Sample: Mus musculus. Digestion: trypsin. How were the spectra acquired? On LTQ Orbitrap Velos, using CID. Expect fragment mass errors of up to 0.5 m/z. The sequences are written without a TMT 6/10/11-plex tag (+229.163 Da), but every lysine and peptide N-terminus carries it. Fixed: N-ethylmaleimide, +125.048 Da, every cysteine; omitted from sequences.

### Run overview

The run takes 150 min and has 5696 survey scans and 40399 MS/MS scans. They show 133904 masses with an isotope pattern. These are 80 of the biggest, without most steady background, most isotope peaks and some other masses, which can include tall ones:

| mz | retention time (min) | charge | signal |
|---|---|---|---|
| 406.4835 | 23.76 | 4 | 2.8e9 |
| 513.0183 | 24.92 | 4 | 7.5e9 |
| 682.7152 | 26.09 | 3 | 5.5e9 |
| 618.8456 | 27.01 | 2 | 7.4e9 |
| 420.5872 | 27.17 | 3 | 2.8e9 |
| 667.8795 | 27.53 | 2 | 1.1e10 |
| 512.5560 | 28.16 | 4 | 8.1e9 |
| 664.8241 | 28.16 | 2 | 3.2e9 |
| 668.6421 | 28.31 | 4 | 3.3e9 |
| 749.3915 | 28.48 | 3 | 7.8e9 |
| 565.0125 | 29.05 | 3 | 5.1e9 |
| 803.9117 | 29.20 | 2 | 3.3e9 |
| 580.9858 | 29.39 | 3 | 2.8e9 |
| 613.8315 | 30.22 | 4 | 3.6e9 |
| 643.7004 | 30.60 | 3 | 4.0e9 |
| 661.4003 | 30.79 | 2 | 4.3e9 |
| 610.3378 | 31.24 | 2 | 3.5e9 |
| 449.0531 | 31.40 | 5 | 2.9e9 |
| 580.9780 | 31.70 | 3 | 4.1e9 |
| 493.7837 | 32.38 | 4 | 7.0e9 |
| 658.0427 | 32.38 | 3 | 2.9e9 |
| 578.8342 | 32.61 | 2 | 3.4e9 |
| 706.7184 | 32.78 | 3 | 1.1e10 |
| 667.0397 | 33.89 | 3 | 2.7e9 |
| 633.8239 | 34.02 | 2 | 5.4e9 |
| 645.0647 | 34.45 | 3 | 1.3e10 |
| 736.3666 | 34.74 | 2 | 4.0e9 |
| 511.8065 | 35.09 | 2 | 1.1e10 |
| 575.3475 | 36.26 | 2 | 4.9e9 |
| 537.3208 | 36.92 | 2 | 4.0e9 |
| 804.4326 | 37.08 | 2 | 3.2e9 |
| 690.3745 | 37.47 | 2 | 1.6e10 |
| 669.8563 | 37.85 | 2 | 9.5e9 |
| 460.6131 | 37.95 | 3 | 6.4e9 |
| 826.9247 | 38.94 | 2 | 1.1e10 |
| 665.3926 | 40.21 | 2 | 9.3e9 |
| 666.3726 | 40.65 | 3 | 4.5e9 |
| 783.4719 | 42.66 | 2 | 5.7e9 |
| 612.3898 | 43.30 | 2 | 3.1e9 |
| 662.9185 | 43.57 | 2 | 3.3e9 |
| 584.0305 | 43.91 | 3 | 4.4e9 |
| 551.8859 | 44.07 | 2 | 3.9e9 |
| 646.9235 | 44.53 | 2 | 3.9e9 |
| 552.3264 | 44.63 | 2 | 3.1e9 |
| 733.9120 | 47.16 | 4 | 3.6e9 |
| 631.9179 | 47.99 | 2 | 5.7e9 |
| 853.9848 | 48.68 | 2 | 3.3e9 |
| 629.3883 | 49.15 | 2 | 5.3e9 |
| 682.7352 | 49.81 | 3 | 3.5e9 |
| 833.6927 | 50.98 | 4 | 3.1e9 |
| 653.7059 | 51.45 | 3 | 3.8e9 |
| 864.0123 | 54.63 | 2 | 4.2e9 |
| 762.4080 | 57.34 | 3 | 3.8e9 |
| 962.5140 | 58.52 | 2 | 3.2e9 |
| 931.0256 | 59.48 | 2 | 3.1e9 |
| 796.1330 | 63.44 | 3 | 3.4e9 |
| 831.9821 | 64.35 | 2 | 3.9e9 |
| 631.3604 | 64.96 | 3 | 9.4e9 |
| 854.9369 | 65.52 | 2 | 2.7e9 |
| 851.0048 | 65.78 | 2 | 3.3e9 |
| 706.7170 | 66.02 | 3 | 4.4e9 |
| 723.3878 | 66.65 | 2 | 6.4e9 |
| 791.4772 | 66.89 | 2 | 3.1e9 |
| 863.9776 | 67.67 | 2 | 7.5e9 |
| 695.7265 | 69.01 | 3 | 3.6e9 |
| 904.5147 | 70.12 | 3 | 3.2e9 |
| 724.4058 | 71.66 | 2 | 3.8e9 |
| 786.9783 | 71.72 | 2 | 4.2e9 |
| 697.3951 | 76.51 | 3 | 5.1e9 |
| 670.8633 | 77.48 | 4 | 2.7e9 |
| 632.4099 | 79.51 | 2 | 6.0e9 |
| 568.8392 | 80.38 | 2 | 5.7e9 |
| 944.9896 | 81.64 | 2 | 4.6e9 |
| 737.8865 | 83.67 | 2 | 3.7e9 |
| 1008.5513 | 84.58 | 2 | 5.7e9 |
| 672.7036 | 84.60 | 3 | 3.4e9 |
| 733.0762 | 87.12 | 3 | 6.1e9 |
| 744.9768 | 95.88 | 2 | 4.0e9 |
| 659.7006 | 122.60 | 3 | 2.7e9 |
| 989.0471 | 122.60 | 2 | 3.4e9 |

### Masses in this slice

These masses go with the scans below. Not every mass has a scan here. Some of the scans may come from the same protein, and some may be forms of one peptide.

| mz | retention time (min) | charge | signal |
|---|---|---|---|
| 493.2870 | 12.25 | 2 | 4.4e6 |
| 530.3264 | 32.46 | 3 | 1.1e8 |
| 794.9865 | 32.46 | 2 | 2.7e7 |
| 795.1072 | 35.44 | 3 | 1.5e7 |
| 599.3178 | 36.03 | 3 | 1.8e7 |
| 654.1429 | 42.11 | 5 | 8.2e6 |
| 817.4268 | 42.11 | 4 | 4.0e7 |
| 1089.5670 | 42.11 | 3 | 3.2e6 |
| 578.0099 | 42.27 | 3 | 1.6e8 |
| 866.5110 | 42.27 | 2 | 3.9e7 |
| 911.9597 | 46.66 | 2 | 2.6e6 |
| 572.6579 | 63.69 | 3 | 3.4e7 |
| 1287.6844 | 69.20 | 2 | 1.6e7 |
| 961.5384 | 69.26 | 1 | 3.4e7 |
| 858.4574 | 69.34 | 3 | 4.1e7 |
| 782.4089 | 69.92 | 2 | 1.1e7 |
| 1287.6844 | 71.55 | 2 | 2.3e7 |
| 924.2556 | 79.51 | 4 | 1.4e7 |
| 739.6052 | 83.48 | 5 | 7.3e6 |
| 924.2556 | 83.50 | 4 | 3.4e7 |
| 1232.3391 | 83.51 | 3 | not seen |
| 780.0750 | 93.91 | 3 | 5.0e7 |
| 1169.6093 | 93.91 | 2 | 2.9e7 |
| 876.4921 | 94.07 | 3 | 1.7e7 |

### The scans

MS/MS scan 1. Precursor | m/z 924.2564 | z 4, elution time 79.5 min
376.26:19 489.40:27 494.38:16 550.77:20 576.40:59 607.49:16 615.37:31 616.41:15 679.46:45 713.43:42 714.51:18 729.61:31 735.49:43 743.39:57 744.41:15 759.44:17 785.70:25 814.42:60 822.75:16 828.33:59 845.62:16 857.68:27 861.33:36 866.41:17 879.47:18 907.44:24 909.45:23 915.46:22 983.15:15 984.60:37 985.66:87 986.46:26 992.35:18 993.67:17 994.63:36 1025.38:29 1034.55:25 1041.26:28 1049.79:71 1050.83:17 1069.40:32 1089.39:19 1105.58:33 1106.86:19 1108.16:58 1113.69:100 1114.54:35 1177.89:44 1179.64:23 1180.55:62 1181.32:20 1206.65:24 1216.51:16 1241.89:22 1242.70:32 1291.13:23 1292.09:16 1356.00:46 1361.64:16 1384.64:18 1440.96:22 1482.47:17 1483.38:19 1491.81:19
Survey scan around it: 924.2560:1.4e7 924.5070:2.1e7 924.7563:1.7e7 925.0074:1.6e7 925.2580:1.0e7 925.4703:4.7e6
Best match: AEISKLEQQCQQQQQQVEGLTHSLK
P(correct): 99%
Peak assignments: 376.26 (y1); 489.40 (y2); 494.38 (b5^2); 550.77 (b6^2); 576.40 (y3); 615.37 (b7^2); 679.46 (b8^2); 713.43 (y4); 714.51 (y4 isotope); 743.39 (b9^2); 814.42 (y5); 822.75 (y18^3); 857.68 (b10^2); 984.60 (y7); 985.66 (b12^2); 1049.79 (b13^2); 1069.40 (b23^3); 1113.69 (y8); 1114.54 (y8 isotope); 1177.89 (b15^2); 1241.89 (b16^2); 1291.13 (b17^2); 1356.00 (b18^2); 1384.64 (b19^2); 1440.96 (b20^2); 1482.47 (b21-H2O^2)

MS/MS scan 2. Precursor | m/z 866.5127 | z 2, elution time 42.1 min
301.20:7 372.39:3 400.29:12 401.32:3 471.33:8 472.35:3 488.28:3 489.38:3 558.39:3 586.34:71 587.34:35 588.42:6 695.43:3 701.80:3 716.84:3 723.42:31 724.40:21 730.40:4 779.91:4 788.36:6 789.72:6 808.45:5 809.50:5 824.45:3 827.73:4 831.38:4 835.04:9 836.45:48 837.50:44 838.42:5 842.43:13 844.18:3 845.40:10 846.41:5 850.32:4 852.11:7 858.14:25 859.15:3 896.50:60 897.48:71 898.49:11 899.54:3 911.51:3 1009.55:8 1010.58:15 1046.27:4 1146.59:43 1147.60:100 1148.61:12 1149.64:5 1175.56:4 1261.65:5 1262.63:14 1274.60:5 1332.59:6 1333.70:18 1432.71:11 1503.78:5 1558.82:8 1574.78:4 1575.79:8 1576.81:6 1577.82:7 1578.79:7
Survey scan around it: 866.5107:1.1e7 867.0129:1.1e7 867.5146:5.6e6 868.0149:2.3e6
Best match: AVADHIPQLVQGVR
P(correct): 99%
Peak assignments: 301.20 (b1); 372.39 (a2); 400.29 (b2); 401.32 (b2 isotope); 471.33 (b3); 472.35 (b3 isotope); 586.34 (b4); 587.34 (b4 isotope); 695.43 (a5); 723.42 (b5); 808.45 (a6); 836.45 (b6); 896.50 (y8); 1009.55 (y9); 1146.59 (y10); 1261.65 (y11); 1332.59 (y12)

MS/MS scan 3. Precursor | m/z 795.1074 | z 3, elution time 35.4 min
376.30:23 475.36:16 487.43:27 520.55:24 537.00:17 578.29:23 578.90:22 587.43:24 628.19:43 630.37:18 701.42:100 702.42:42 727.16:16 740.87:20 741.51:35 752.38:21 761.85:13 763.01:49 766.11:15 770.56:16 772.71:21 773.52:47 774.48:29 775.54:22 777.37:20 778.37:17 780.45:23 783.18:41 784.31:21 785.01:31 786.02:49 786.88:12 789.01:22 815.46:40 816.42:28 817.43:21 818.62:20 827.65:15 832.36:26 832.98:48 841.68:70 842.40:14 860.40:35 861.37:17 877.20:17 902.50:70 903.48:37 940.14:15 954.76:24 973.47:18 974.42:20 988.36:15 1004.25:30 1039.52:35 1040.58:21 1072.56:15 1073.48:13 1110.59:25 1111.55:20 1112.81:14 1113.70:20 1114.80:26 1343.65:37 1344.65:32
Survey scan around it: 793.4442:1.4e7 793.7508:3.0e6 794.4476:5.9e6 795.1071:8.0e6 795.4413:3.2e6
Best match: STPDTELVTVAHSNPEVK as its M+1 isotope
P(correct): 99%
Peak assignments: 376.30 (y1); 475.36 (y2); 578.29 (b9-H2O^2); 587.43 (b9^2 or y3-NH3); 630.37 (b4); 701.42 (y4); 702.42 (y4 isotope); 740.87 (b12^2); 761.85 (y12^2); 789.01 (parent-H2O^3); 815.46 (y5); 832.36 (a6 or b14-H2O^2); 841.68 (b14^2); 842.40 (b6-H2O); 860.40 (b6); 861.37 (b6 isotope); 877.20 (y14^2); 902.50 (y6); 903.48 (y6 isotope); 954.76 (b16^2); 973.47 (b7); 1004.25 (b17^2); 1039.52 (y7); 1040.58 (y7 isotope); 1072.56 (b8); 1073.48 (b8 isotope); 1110.59 (y8); 1111.55 (y8 isotope); 1343.65 (b11); 1344.65 (b11 isotope)

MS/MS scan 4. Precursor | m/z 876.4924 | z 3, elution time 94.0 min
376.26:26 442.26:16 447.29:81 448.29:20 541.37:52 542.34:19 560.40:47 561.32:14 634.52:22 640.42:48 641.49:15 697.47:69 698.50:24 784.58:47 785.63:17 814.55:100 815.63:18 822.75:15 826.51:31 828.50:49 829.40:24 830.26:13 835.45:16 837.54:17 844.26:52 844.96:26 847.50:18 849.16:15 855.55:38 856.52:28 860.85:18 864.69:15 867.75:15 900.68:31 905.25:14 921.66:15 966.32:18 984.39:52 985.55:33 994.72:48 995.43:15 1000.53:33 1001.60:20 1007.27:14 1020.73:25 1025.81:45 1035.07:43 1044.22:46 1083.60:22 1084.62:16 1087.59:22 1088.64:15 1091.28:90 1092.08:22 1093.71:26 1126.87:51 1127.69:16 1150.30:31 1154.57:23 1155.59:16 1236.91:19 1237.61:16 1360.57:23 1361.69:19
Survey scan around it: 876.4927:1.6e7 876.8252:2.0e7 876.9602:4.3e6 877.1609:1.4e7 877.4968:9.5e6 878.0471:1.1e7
Best match: VLVVGMGN(deam)SGTDIAVEASHLAK
P(correct): 95%
Peak assignments: 376.26 (y1); 442.26 (b2); 447.29 (y2); 448.29 (y2 isotope); 541.37 (b3); 560.40 (y3); 561.32 (y3 isotope); 634.52 (y10^2); 640.42 (b4); 641.49 (b4 isotope); 697.47 (y4 or b5); 784.58 (y5); 785.63 (y5 isotope); 814.55 (y14^2); 822.75 (b15^2); 828.50 (b6); 829.40 (b6 isotope); 837.54 (y6-H2O); 855.55 (y6); 900.68 (y16^2); 966.32 (y17^2 or b18^2); 984.39 (y7); 985.55 (y7 isotope); 994.72 (y18^2); 1000.53 (b8); 1001.60 (b8 isotope); 1044.22 (y19^2); 1083.60 (y8); 1084.62 (y8 isotope); 1087.59 (b9); 1088.64 (b9 isotope); 1091.28 (b20^2); 1093.71 (y20^2); 1126.87 (b21^2); 1150.30 (y21^2); 1154.57 (y9); 1155.59 (y9 isotope); 1360.57 (b12); 1361.69 (b12 isotope)

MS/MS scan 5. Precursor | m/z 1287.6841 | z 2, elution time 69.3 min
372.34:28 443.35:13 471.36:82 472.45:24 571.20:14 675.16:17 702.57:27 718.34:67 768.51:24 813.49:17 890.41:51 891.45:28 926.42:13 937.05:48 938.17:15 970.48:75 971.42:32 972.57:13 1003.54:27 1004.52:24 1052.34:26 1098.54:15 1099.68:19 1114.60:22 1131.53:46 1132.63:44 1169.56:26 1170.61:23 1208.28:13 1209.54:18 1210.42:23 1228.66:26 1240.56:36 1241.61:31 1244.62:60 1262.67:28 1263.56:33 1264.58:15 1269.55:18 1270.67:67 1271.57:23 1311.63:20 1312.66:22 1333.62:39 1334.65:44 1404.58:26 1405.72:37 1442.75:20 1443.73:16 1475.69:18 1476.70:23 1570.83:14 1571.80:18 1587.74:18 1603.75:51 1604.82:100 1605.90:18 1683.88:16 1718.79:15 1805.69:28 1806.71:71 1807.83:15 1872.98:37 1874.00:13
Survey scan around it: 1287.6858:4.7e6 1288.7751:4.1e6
Best match: AAVPTVSDQAAAMQLSQCAK as its M+1 isotope
P(correct): 99%
Peak assignments: 372.34 (b2); 443.35 (a3); 471.36 (b3); 472.45 (b3 isotope); 675.16 (y3); 768.51 (b6); 890.41 (y5); 891.45 (y5 isotope); 970.48 (b8); 971.42 (b8 isotope); 1003.54 (y6); 1052.34 (y17^2); 1098.54 (b9); 1114.60 (y7-NH3); 1131.53 (y7); 1169.56 (b10); 1170.61 (b10 isotope); 1240.56 (b11); 1241.61 (b11 isotope); 1262.67 (y8); 1311.63 (b12); 1333.62 (y9); 1404.58 (y10); 1442.75 (b13); 1443.73 (b13 isotope); 1475.69 (y11); 1570.83 (b14); 1603.75 (y12); 1683.88 (b15); 1718.79 (y13); 1805.69 (y14)

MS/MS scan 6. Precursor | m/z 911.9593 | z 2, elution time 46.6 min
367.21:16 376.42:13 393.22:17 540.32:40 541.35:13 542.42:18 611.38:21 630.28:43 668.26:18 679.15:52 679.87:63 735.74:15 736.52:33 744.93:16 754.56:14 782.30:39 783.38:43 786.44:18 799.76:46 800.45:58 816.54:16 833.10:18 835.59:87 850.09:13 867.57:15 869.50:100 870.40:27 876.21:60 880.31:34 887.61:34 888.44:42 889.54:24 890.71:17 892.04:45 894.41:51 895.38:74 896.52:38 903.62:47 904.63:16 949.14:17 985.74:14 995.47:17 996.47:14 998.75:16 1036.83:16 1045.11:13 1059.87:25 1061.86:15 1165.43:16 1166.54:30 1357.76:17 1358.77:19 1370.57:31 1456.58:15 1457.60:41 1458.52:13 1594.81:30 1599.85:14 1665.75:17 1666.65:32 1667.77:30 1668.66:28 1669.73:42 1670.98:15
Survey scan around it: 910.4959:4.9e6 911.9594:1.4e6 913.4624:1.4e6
Best match: HSGFGLCYCK
P(correct): 90%
Peak assignments: 367.21 (b1); 376.42 (y1); 995.47 (y4); 1165.43 (y6); 1456.58 (y9)

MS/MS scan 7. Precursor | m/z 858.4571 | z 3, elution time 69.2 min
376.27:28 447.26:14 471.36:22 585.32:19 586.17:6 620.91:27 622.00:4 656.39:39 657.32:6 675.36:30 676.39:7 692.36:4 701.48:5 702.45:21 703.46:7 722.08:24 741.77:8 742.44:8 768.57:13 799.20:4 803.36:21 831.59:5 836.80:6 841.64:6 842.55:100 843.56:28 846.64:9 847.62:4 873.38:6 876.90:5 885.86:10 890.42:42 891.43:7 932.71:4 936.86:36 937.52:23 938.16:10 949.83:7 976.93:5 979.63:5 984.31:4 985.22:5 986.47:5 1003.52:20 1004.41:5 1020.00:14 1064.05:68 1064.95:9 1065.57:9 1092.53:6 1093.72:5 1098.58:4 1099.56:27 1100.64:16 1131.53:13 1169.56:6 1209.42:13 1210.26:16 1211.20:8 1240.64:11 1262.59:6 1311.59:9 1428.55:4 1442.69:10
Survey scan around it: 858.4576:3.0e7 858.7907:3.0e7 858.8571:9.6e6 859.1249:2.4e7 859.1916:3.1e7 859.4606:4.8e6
Best match: AAVPTVSDQAAAMQLSQCAK
P(correct): 99%
Peak assignments: 376.27 (y1); 447.26 (y2); 471.36 (b3); 585.32 (b10^2); 620.91 (b11^2); 656.39 (b12^2); 675.36 (y3); 676.39 (y3 isotope); 722.08 (b13^2); 768.57 (b6); 803.36 (y4); 842.55 (b15^2); 873.38 (y5-NH3); 876.90 (b16-H2O^2); 885.86 (b16^2); 890.42 (y5); 891.43 (y5 isotope); 986.47 (y6-NH3); 1003.52 (y6); 1004.41 (y6 isotope); 1064.05 (b18^2); 1092.53 (y18-H2O^2); 1098.58 (b9); 1099.56 (b19^2); 1131.53 (y7); 1169.56 (b10); 1240.64 (b11); 1262.59 (y8); 1311.59 (b12); 1442.69 (b13)

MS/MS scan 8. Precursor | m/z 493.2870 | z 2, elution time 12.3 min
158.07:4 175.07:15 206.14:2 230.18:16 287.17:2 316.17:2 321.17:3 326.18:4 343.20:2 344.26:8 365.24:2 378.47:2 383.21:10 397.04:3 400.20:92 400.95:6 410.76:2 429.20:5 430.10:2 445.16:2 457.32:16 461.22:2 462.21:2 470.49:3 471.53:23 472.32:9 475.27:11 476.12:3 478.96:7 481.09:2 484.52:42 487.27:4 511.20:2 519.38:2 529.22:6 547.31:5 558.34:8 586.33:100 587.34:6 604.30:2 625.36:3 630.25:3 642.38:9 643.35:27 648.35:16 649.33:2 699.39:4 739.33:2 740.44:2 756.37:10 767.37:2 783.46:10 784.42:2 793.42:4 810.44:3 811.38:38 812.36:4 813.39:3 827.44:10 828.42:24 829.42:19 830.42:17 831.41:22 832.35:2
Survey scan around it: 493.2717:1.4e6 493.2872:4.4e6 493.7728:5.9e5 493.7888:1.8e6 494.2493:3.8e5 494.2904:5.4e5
Best match: NLEGPAR
P(correct): 99%
Peak assignments: 158.07 (y1-NH3); 175.07 (y1); 316.17 (a1); 326.18 (y3-NH3); 343.20 (y3); 344.26 (b1); 383.21 (y4-NH3); 400.20 (y4); 429.20 (a2); 457.32 (b2); 484.52 (parent-H2O^2); 529.22 (y5); 558.34 (a3); 586.33 (b3); 587.34 (b3 isotope); 642.38 (y6); 643.35 (b4); 740.44 (b5); 783.46 (a6); 793.42 (b6-H2O); 811.38 (b6); 812.36 (b6 isotope)

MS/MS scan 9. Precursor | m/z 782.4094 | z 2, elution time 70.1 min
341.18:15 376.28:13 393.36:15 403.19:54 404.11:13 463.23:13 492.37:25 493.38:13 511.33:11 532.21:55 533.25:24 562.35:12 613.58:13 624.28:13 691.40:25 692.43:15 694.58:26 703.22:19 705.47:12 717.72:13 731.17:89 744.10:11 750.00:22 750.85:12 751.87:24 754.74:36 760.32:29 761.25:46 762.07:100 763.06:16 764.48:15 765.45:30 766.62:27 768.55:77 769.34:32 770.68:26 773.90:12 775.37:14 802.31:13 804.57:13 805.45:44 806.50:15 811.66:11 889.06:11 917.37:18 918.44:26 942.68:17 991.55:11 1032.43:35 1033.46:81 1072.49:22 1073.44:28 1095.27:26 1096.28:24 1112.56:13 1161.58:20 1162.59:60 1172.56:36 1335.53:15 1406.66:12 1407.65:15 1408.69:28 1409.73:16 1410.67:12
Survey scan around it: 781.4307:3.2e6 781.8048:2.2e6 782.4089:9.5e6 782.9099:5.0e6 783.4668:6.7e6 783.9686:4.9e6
Best match: YVAQILDECR
P(correct): 90%
Peak assignments: 393.36 (b1); 403.19 (y2); 404.11 (y2 isotope); 492.37 (b2); 532.21 (y3); 533.25 (y3 isotope); 691.40 (b4); 692.43 (b4 isotope); 760.32 (y5); 804.57 (b5); 1072.49 (y8); 1161.58 (b8)

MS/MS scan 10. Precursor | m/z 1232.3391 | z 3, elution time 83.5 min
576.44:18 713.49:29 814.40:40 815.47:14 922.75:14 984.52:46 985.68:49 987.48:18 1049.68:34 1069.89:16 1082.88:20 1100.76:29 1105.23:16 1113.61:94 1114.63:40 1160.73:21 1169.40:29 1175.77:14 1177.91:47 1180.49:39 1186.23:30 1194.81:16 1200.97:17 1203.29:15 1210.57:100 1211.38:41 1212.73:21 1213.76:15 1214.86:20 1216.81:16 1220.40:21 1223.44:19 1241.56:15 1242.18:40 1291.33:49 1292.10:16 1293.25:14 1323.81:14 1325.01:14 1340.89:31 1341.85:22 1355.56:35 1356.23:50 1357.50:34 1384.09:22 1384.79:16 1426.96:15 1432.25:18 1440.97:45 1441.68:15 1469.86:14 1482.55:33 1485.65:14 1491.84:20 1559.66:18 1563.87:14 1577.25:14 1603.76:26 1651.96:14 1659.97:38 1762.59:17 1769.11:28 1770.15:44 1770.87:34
Best match: AEISKLEQQCQQQQQQVEGLTHSLK as its M+1 isotope
P(correct): 85%
Peak assignments: 576.44 (y3); 713.49 (y4); 814.40 (y5); 815.47 (y5 isotope); 984.52 (y7); 985.68 (b12^2); 987.48 (b5); 1049.68 (b13^2); 1100.76 (b6); 1113.61 (y8); 1114.63 (y8 isotope); 1169.40 (y17^2); 1177.91 (b15^2); 1212.73 (y9); 1213.76 (y9 isotope); 1241.56 (b16^2); 1291.33 (b17^2); 1323.81 (y10-NH3); 1340.89 (y10); 1341.85 (y10 isotope); 1355.56 (b18^2); 1384.09 (b19^2); 1440.97 (b20^2); 1485.65 (b9); 1559.66 (b22^2); 1603.76 (b23^2); 1659.97 (b24^2)

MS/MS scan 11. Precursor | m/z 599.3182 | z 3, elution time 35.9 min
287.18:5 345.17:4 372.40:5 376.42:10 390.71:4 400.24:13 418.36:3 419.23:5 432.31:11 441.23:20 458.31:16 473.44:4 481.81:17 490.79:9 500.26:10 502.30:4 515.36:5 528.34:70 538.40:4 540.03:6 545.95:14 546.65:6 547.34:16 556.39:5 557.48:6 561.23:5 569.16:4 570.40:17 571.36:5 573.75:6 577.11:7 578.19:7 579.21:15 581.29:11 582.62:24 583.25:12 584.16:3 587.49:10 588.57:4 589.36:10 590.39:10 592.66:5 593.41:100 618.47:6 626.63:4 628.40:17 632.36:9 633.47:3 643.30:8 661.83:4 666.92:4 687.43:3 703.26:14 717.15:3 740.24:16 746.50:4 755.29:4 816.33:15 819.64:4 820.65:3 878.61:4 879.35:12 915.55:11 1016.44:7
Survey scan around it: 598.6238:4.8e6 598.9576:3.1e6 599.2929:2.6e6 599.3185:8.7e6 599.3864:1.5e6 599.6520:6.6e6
Best match: DLNAHTVLAASCAR
P(correct): 99%
Peak assignments: 345.17 (b1); 458.31 (b2 or y8^2); 481.81 (b7-H2O^2); 490.79 (b7^2); 547.34 (b8^2); 561.23 (y4); 583.25 (b9^2); 593.41 (parent-H2O^3); 618.47 (b10^2); 632.36 (y5); 633.47 (y5 isotope); 643.30 (b4); 703.26 (y6); 816.33 (y7); 915.55 (y8); 1016.44 (y9)

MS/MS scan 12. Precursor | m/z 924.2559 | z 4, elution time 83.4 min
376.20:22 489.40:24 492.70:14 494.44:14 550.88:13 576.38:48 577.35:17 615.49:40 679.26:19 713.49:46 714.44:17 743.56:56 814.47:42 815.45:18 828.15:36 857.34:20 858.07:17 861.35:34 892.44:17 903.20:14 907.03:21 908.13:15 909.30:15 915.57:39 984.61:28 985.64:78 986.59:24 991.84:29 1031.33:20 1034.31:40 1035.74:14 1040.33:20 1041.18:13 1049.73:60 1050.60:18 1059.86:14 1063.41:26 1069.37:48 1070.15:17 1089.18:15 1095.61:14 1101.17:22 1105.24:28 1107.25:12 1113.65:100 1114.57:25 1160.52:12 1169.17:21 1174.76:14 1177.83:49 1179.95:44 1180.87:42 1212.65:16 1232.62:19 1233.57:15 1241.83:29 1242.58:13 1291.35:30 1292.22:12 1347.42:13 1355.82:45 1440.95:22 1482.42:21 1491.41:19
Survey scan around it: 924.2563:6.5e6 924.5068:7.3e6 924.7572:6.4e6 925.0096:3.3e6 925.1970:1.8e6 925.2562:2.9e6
Same precursor as scan 1, but 4 min later. Recurring here: scan 1's b23^3, y1, y2, y3, y4, y5, y7 and y8.
Best match: AEISKLEQQCQQQQQQVEGLTHSLK
P(correct): 99%
Peak assignments: 376.20 (y1); 489.40 (y2); 494.44 (b5^2); 550.88 (b6^2); 576.38 (y3); 577.35 (y3 isotope); 615.49 (b7^2); 713.49 (y4); 714.44 (y4 isotope); 743.56 (b9^2); 814.47 (y5); 815.45 (y5 isotope); 903.20 (y20^3); 984.61 (y7); 985.64 (b12^2); 1049.73 (b13^2); 1069.37 (b23^3); 1089.18 (y23^3); 1095.61 (y8-H2O); 1105.24 (y16^2); 1107.25 (b24^3); 1113.65 (y8); 1114.57 (y8 isotope); 1177.83 (b15^2); 1212.65 (y9); 1241.83 (b16^2); 1291.35 (b17^2); 1355.82 (b18^2); 1440.95 (b20^2); 1482.42 (b21-H2O^2); 1491.41 (b21^2)

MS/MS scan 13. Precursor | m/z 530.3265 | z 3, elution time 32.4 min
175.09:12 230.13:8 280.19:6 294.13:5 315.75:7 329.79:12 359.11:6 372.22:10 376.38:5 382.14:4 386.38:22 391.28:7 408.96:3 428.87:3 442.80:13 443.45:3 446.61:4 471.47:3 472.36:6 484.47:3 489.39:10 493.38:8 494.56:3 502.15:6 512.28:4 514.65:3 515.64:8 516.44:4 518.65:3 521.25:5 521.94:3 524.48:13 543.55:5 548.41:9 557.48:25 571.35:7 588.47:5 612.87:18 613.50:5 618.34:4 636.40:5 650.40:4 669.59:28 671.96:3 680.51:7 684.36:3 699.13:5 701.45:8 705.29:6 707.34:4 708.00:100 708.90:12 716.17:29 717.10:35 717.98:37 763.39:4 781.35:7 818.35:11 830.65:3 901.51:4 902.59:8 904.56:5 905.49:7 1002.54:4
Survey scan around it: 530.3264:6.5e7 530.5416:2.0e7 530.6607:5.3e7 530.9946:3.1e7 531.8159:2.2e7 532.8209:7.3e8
Best match: KAILTQWDR
P(correct): 99%
Peak assignments: 175.09 (y1); 329.79 (b2^2); 386.38 (b3^2); 442.80 (b4^2); 524.48 (parent-H2O^3); 548.41 (b6-H2O^2); 557.48 (b6^2); 650.40 (b7^2); 705.29 (y5); 708.00 (b8^2); 818.35 (y6); 1002.54 (y8)

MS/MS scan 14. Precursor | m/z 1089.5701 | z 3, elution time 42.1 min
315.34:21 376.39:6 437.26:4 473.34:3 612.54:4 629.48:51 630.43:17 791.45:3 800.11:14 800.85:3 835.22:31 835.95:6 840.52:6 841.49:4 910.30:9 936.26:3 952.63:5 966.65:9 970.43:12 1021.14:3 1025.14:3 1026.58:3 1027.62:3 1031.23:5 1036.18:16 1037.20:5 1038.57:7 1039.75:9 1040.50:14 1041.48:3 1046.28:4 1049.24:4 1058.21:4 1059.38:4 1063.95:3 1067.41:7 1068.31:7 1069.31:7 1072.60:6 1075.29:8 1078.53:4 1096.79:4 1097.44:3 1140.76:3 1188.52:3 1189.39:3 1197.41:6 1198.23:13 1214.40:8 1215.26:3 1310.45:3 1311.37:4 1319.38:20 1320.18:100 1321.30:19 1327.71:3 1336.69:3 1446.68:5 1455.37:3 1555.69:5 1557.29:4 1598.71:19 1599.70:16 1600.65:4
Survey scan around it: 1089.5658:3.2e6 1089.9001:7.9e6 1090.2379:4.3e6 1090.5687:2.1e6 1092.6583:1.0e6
Best match: ERVPEAQTGQASDYGLFLSDEDPRK
P(correct): 99%
Peak assignments: 315.34 (y3^2); 376.39 (y1); 437.26 (y5^2); 629.48 (y3); 630.43 (y3 isotope); 800.11 (b13^2); 835.22 (y12^2); 840.52 (b5); 841.49 (b5 isotope); 910.30 (b15^2); 936.26 (y14^2); 966.65 (b16^2); 970.43 (y24^3 or y6-H2O); 1039.75 (b7); 1040.50 (b17^2); 1096.79 (b18^2); 1140.76 (b8); 1214.40 (y20^2); 1598.71 (b13); 1599.70 (b13 isotope)

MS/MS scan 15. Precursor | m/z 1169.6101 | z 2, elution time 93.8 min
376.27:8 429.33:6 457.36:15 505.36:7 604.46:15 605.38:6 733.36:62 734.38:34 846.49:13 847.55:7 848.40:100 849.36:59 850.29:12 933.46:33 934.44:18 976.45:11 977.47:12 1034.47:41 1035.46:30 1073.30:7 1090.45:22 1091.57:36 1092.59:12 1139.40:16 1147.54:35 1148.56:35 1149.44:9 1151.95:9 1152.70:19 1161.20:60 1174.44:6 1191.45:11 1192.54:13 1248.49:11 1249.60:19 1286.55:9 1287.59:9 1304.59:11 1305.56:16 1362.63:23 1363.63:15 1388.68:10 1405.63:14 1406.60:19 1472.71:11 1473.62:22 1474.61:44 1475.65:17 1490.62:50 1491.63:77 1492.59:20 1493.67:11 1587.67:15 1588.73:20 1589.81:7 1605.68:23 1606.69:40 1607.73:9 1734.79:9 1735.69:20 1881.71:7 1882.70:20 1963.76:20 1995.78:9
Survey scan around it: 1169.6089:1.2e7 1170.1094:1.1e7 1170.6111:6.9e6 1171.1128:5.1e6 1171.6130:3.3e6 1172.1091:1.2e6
Best match: NLFEDQNTLTSICEK
P(correct): 99%
Peak assignments: 376.27 (y1); 429.33 (a2); 457.36 (b2); 505.36 (y2); 604.46 (b3); 605.38 (b3 isotope); 733.36 (b4 or y3); 846.49 (y4); 847.55 (y4 isotope); 848.40 (b5); 849.36 (b5 isotope); 933.46 (y5); 934.44 (y5 isotope); 976.45 (b6); 1034.47 (y6); 1035.46 (y6 isotope); 1073.30 (b7-NH3); 1090.45 (b7); 1147.54 (y7); 1174.44 (b8-NH3); 1191.45 (b8); 1248.49 (y8); 1286.55 (b9-H2O); 1287.59 (b9-NH3); 1304.59 (b9); 1362.63 (y9); 1363.63 (y9 isotope); 1388.68 (b10-NH3); 1405.63 (b10); 1472.71 (y10-H2O); 1473.62 (y10-NH3); 1474.61 (b11-H2O); 1490.62 (y10); 1587.67 (y11-H2O or b12-H2O); 1588.73 (b12-NH3 or y11-NH3); 1605.68 (y11); 1734.79 (y12); 1881.71 (y13)

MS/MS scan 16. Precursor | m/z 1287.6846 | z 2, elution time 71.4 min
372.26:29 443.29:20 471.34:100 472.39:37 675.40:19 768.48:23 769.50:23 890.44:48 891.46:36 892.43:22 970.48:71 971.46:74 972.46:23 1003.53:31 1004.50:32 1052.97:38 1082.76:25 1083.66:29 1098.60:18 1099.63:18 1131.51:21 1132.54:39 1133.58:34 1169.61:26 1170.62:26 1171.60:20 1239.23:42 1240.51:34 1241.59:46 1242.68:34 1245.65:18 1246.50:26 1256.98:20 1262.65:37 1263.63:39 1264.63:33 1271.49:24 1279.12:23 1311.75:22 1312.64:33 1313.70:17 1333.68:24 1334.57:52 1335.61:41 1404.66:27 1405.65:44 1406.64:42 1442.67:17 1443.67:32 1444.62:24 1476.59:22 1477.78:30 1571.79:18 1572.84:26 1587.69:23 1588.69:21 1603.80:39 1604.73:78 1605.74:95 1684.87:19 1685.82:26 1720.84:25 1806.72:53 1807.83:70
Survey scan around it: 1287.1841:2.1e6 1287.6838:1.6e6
Against scan 7, the neutral mass is about 1.01 Da heavier. The peaks in common include scan 7's b9, b10, b11, b12, b13, y3, y5 and y6.
Best match: AAVPTVSDQAAAMQ(deam)LSQCAK
P(correct): 60%
Also possible: AAVPTVSDQAAAMQLSQCAK as its M+1 isotope [20%]; AAVPTVSDQ(deam)AAAMQLSQCAK [10%]
Either deamidation, or the instrument picked a heavier isotope.
Peak assignments (best match): 372.26 (b2); 443.29 (a3); 471.34 (b3); 472.39 (b3 isotope); 675.40 (y3); 768.48 (b6); 890.44 (y5); 970.48 (b8); 1003.53 (y6); 1052.97 (y17^2); 1098.60 (b9); 1132.54 (y7); 1133.58 (y7 isotope); 1169.61 (b10); 1240.51 (b11); 1245.65 (y8-H2O); 1246.50 (y8-NH3); 1263.63 (y8); 1264.63 (y8 isotope); 1311.75 (b12); 1334.57 (y9); 1335.61 (y9 isotope); 1405.65 (y10); 1406.64 (y10 isotope); 1442.67 (b13); 1476.59 (y11); 1571.79 (b14); 1587.69 (y12-NH3); 1588.69 (y12-NH3 isotope); 1604.73 (y12); 1605.74 (y12 isotope); 1684.87 (b15); 1806.72 (y14); 1807.83 (y14 isotope)

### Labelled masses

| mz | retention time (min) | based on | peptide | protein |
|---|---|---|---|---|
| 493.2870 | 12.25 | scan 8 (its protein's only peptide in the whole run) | NLEGPAR | Slc2a4 (rests on one peptide) |
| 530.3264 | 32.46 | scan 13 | KAILTQWDR | Fmo1 |
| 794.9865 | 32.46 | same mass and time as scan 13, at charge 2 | KAILTQWDR | Fmo1 |
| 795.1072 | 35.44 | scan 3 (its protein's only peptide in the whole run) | STPDTELVTVAHSNPEVK as its M+1 isotope | Cdk12 (rests on one peptide) |
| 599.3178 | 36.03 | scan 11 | DLNAHTVLAASCAR | Them6 |
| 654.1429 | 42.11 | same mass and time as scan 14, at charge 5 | ERVPEAQTGQASDYGLFLSDEDPRK | Tln2 |
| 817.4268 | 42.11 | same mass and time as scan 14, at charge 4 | ERVPEAQTGQASDYGLFLSDEDPRK | Tln2 |
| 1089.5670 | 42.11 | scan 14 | ERVPEAQTGQASDYGLFLSDEDPRK | Tln2 |
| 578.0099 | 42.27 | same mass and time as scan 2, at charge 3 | AVADHIPQLVQGVR | Tln2 |
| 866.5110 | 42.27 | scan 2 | AVADHIPQLVQGVR | Tln2 |
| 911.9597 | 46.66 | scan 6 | HSGFGLCYCK | Fmo1 |
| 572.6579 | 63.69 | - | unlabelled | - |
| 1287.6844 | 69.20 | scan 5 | AAVPTVSDQAAAMQLSQCAK as its M+1 isotope | Tln2 |
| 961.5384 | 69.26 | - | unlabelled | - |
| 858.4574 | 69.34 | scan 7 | AAVPTVSDQAAAMQLSQCAK | Tln2 |
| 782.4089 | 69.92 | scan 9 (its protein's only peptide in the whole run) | YVAQILDECR | Nod1 (rests on one peptide) |
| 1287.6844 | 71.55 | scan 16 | AAVPTVSDQAAAMQ(deam)LSQCAK (uncertain) | Tln2 |
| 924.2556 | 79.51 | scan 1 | AEISKLEQQCQQQQQQVEGLTHSLK | Numa1 |
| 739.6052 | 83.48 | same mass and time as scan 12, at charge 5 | AEISKLEQQCQQQQQQVEGLTHSLK | Numa1 |
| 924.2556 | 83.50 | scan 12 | AEISKLEQQCQQQQQQVEGLTHSLK | Numa1 |
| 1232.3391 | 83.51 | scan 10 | AEISKLEQQCQQQQQQVEGLTHSLK as its M+1 isotope | Numa1 |
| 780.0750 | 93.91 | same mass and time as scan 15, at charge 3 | NLFEDQNTLTSICEK | Cse1l |
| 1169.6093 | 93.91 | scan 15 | NLFEDQNTLTSICEK | Cse1l |
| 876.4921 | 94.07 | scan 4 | VLVVGMGN(deam)SGTDIAVEASHLAK | Fmo1 |

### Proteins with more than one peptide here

- Scans 2, 5, 7, 14 and 16: 3 peptides of Talin-2 (Tln2, Q71LX4). These scans cover residues 36-60, 961-974 and 1009-1028 of its 2375 residues.
- Scans 4, 6 and 13: 3 peptides of Flavin-containing monooxygenase 1 (Fmo1, P50285). These scans cover residues 187-208, 417-426 and 486-494 of its 532 residues.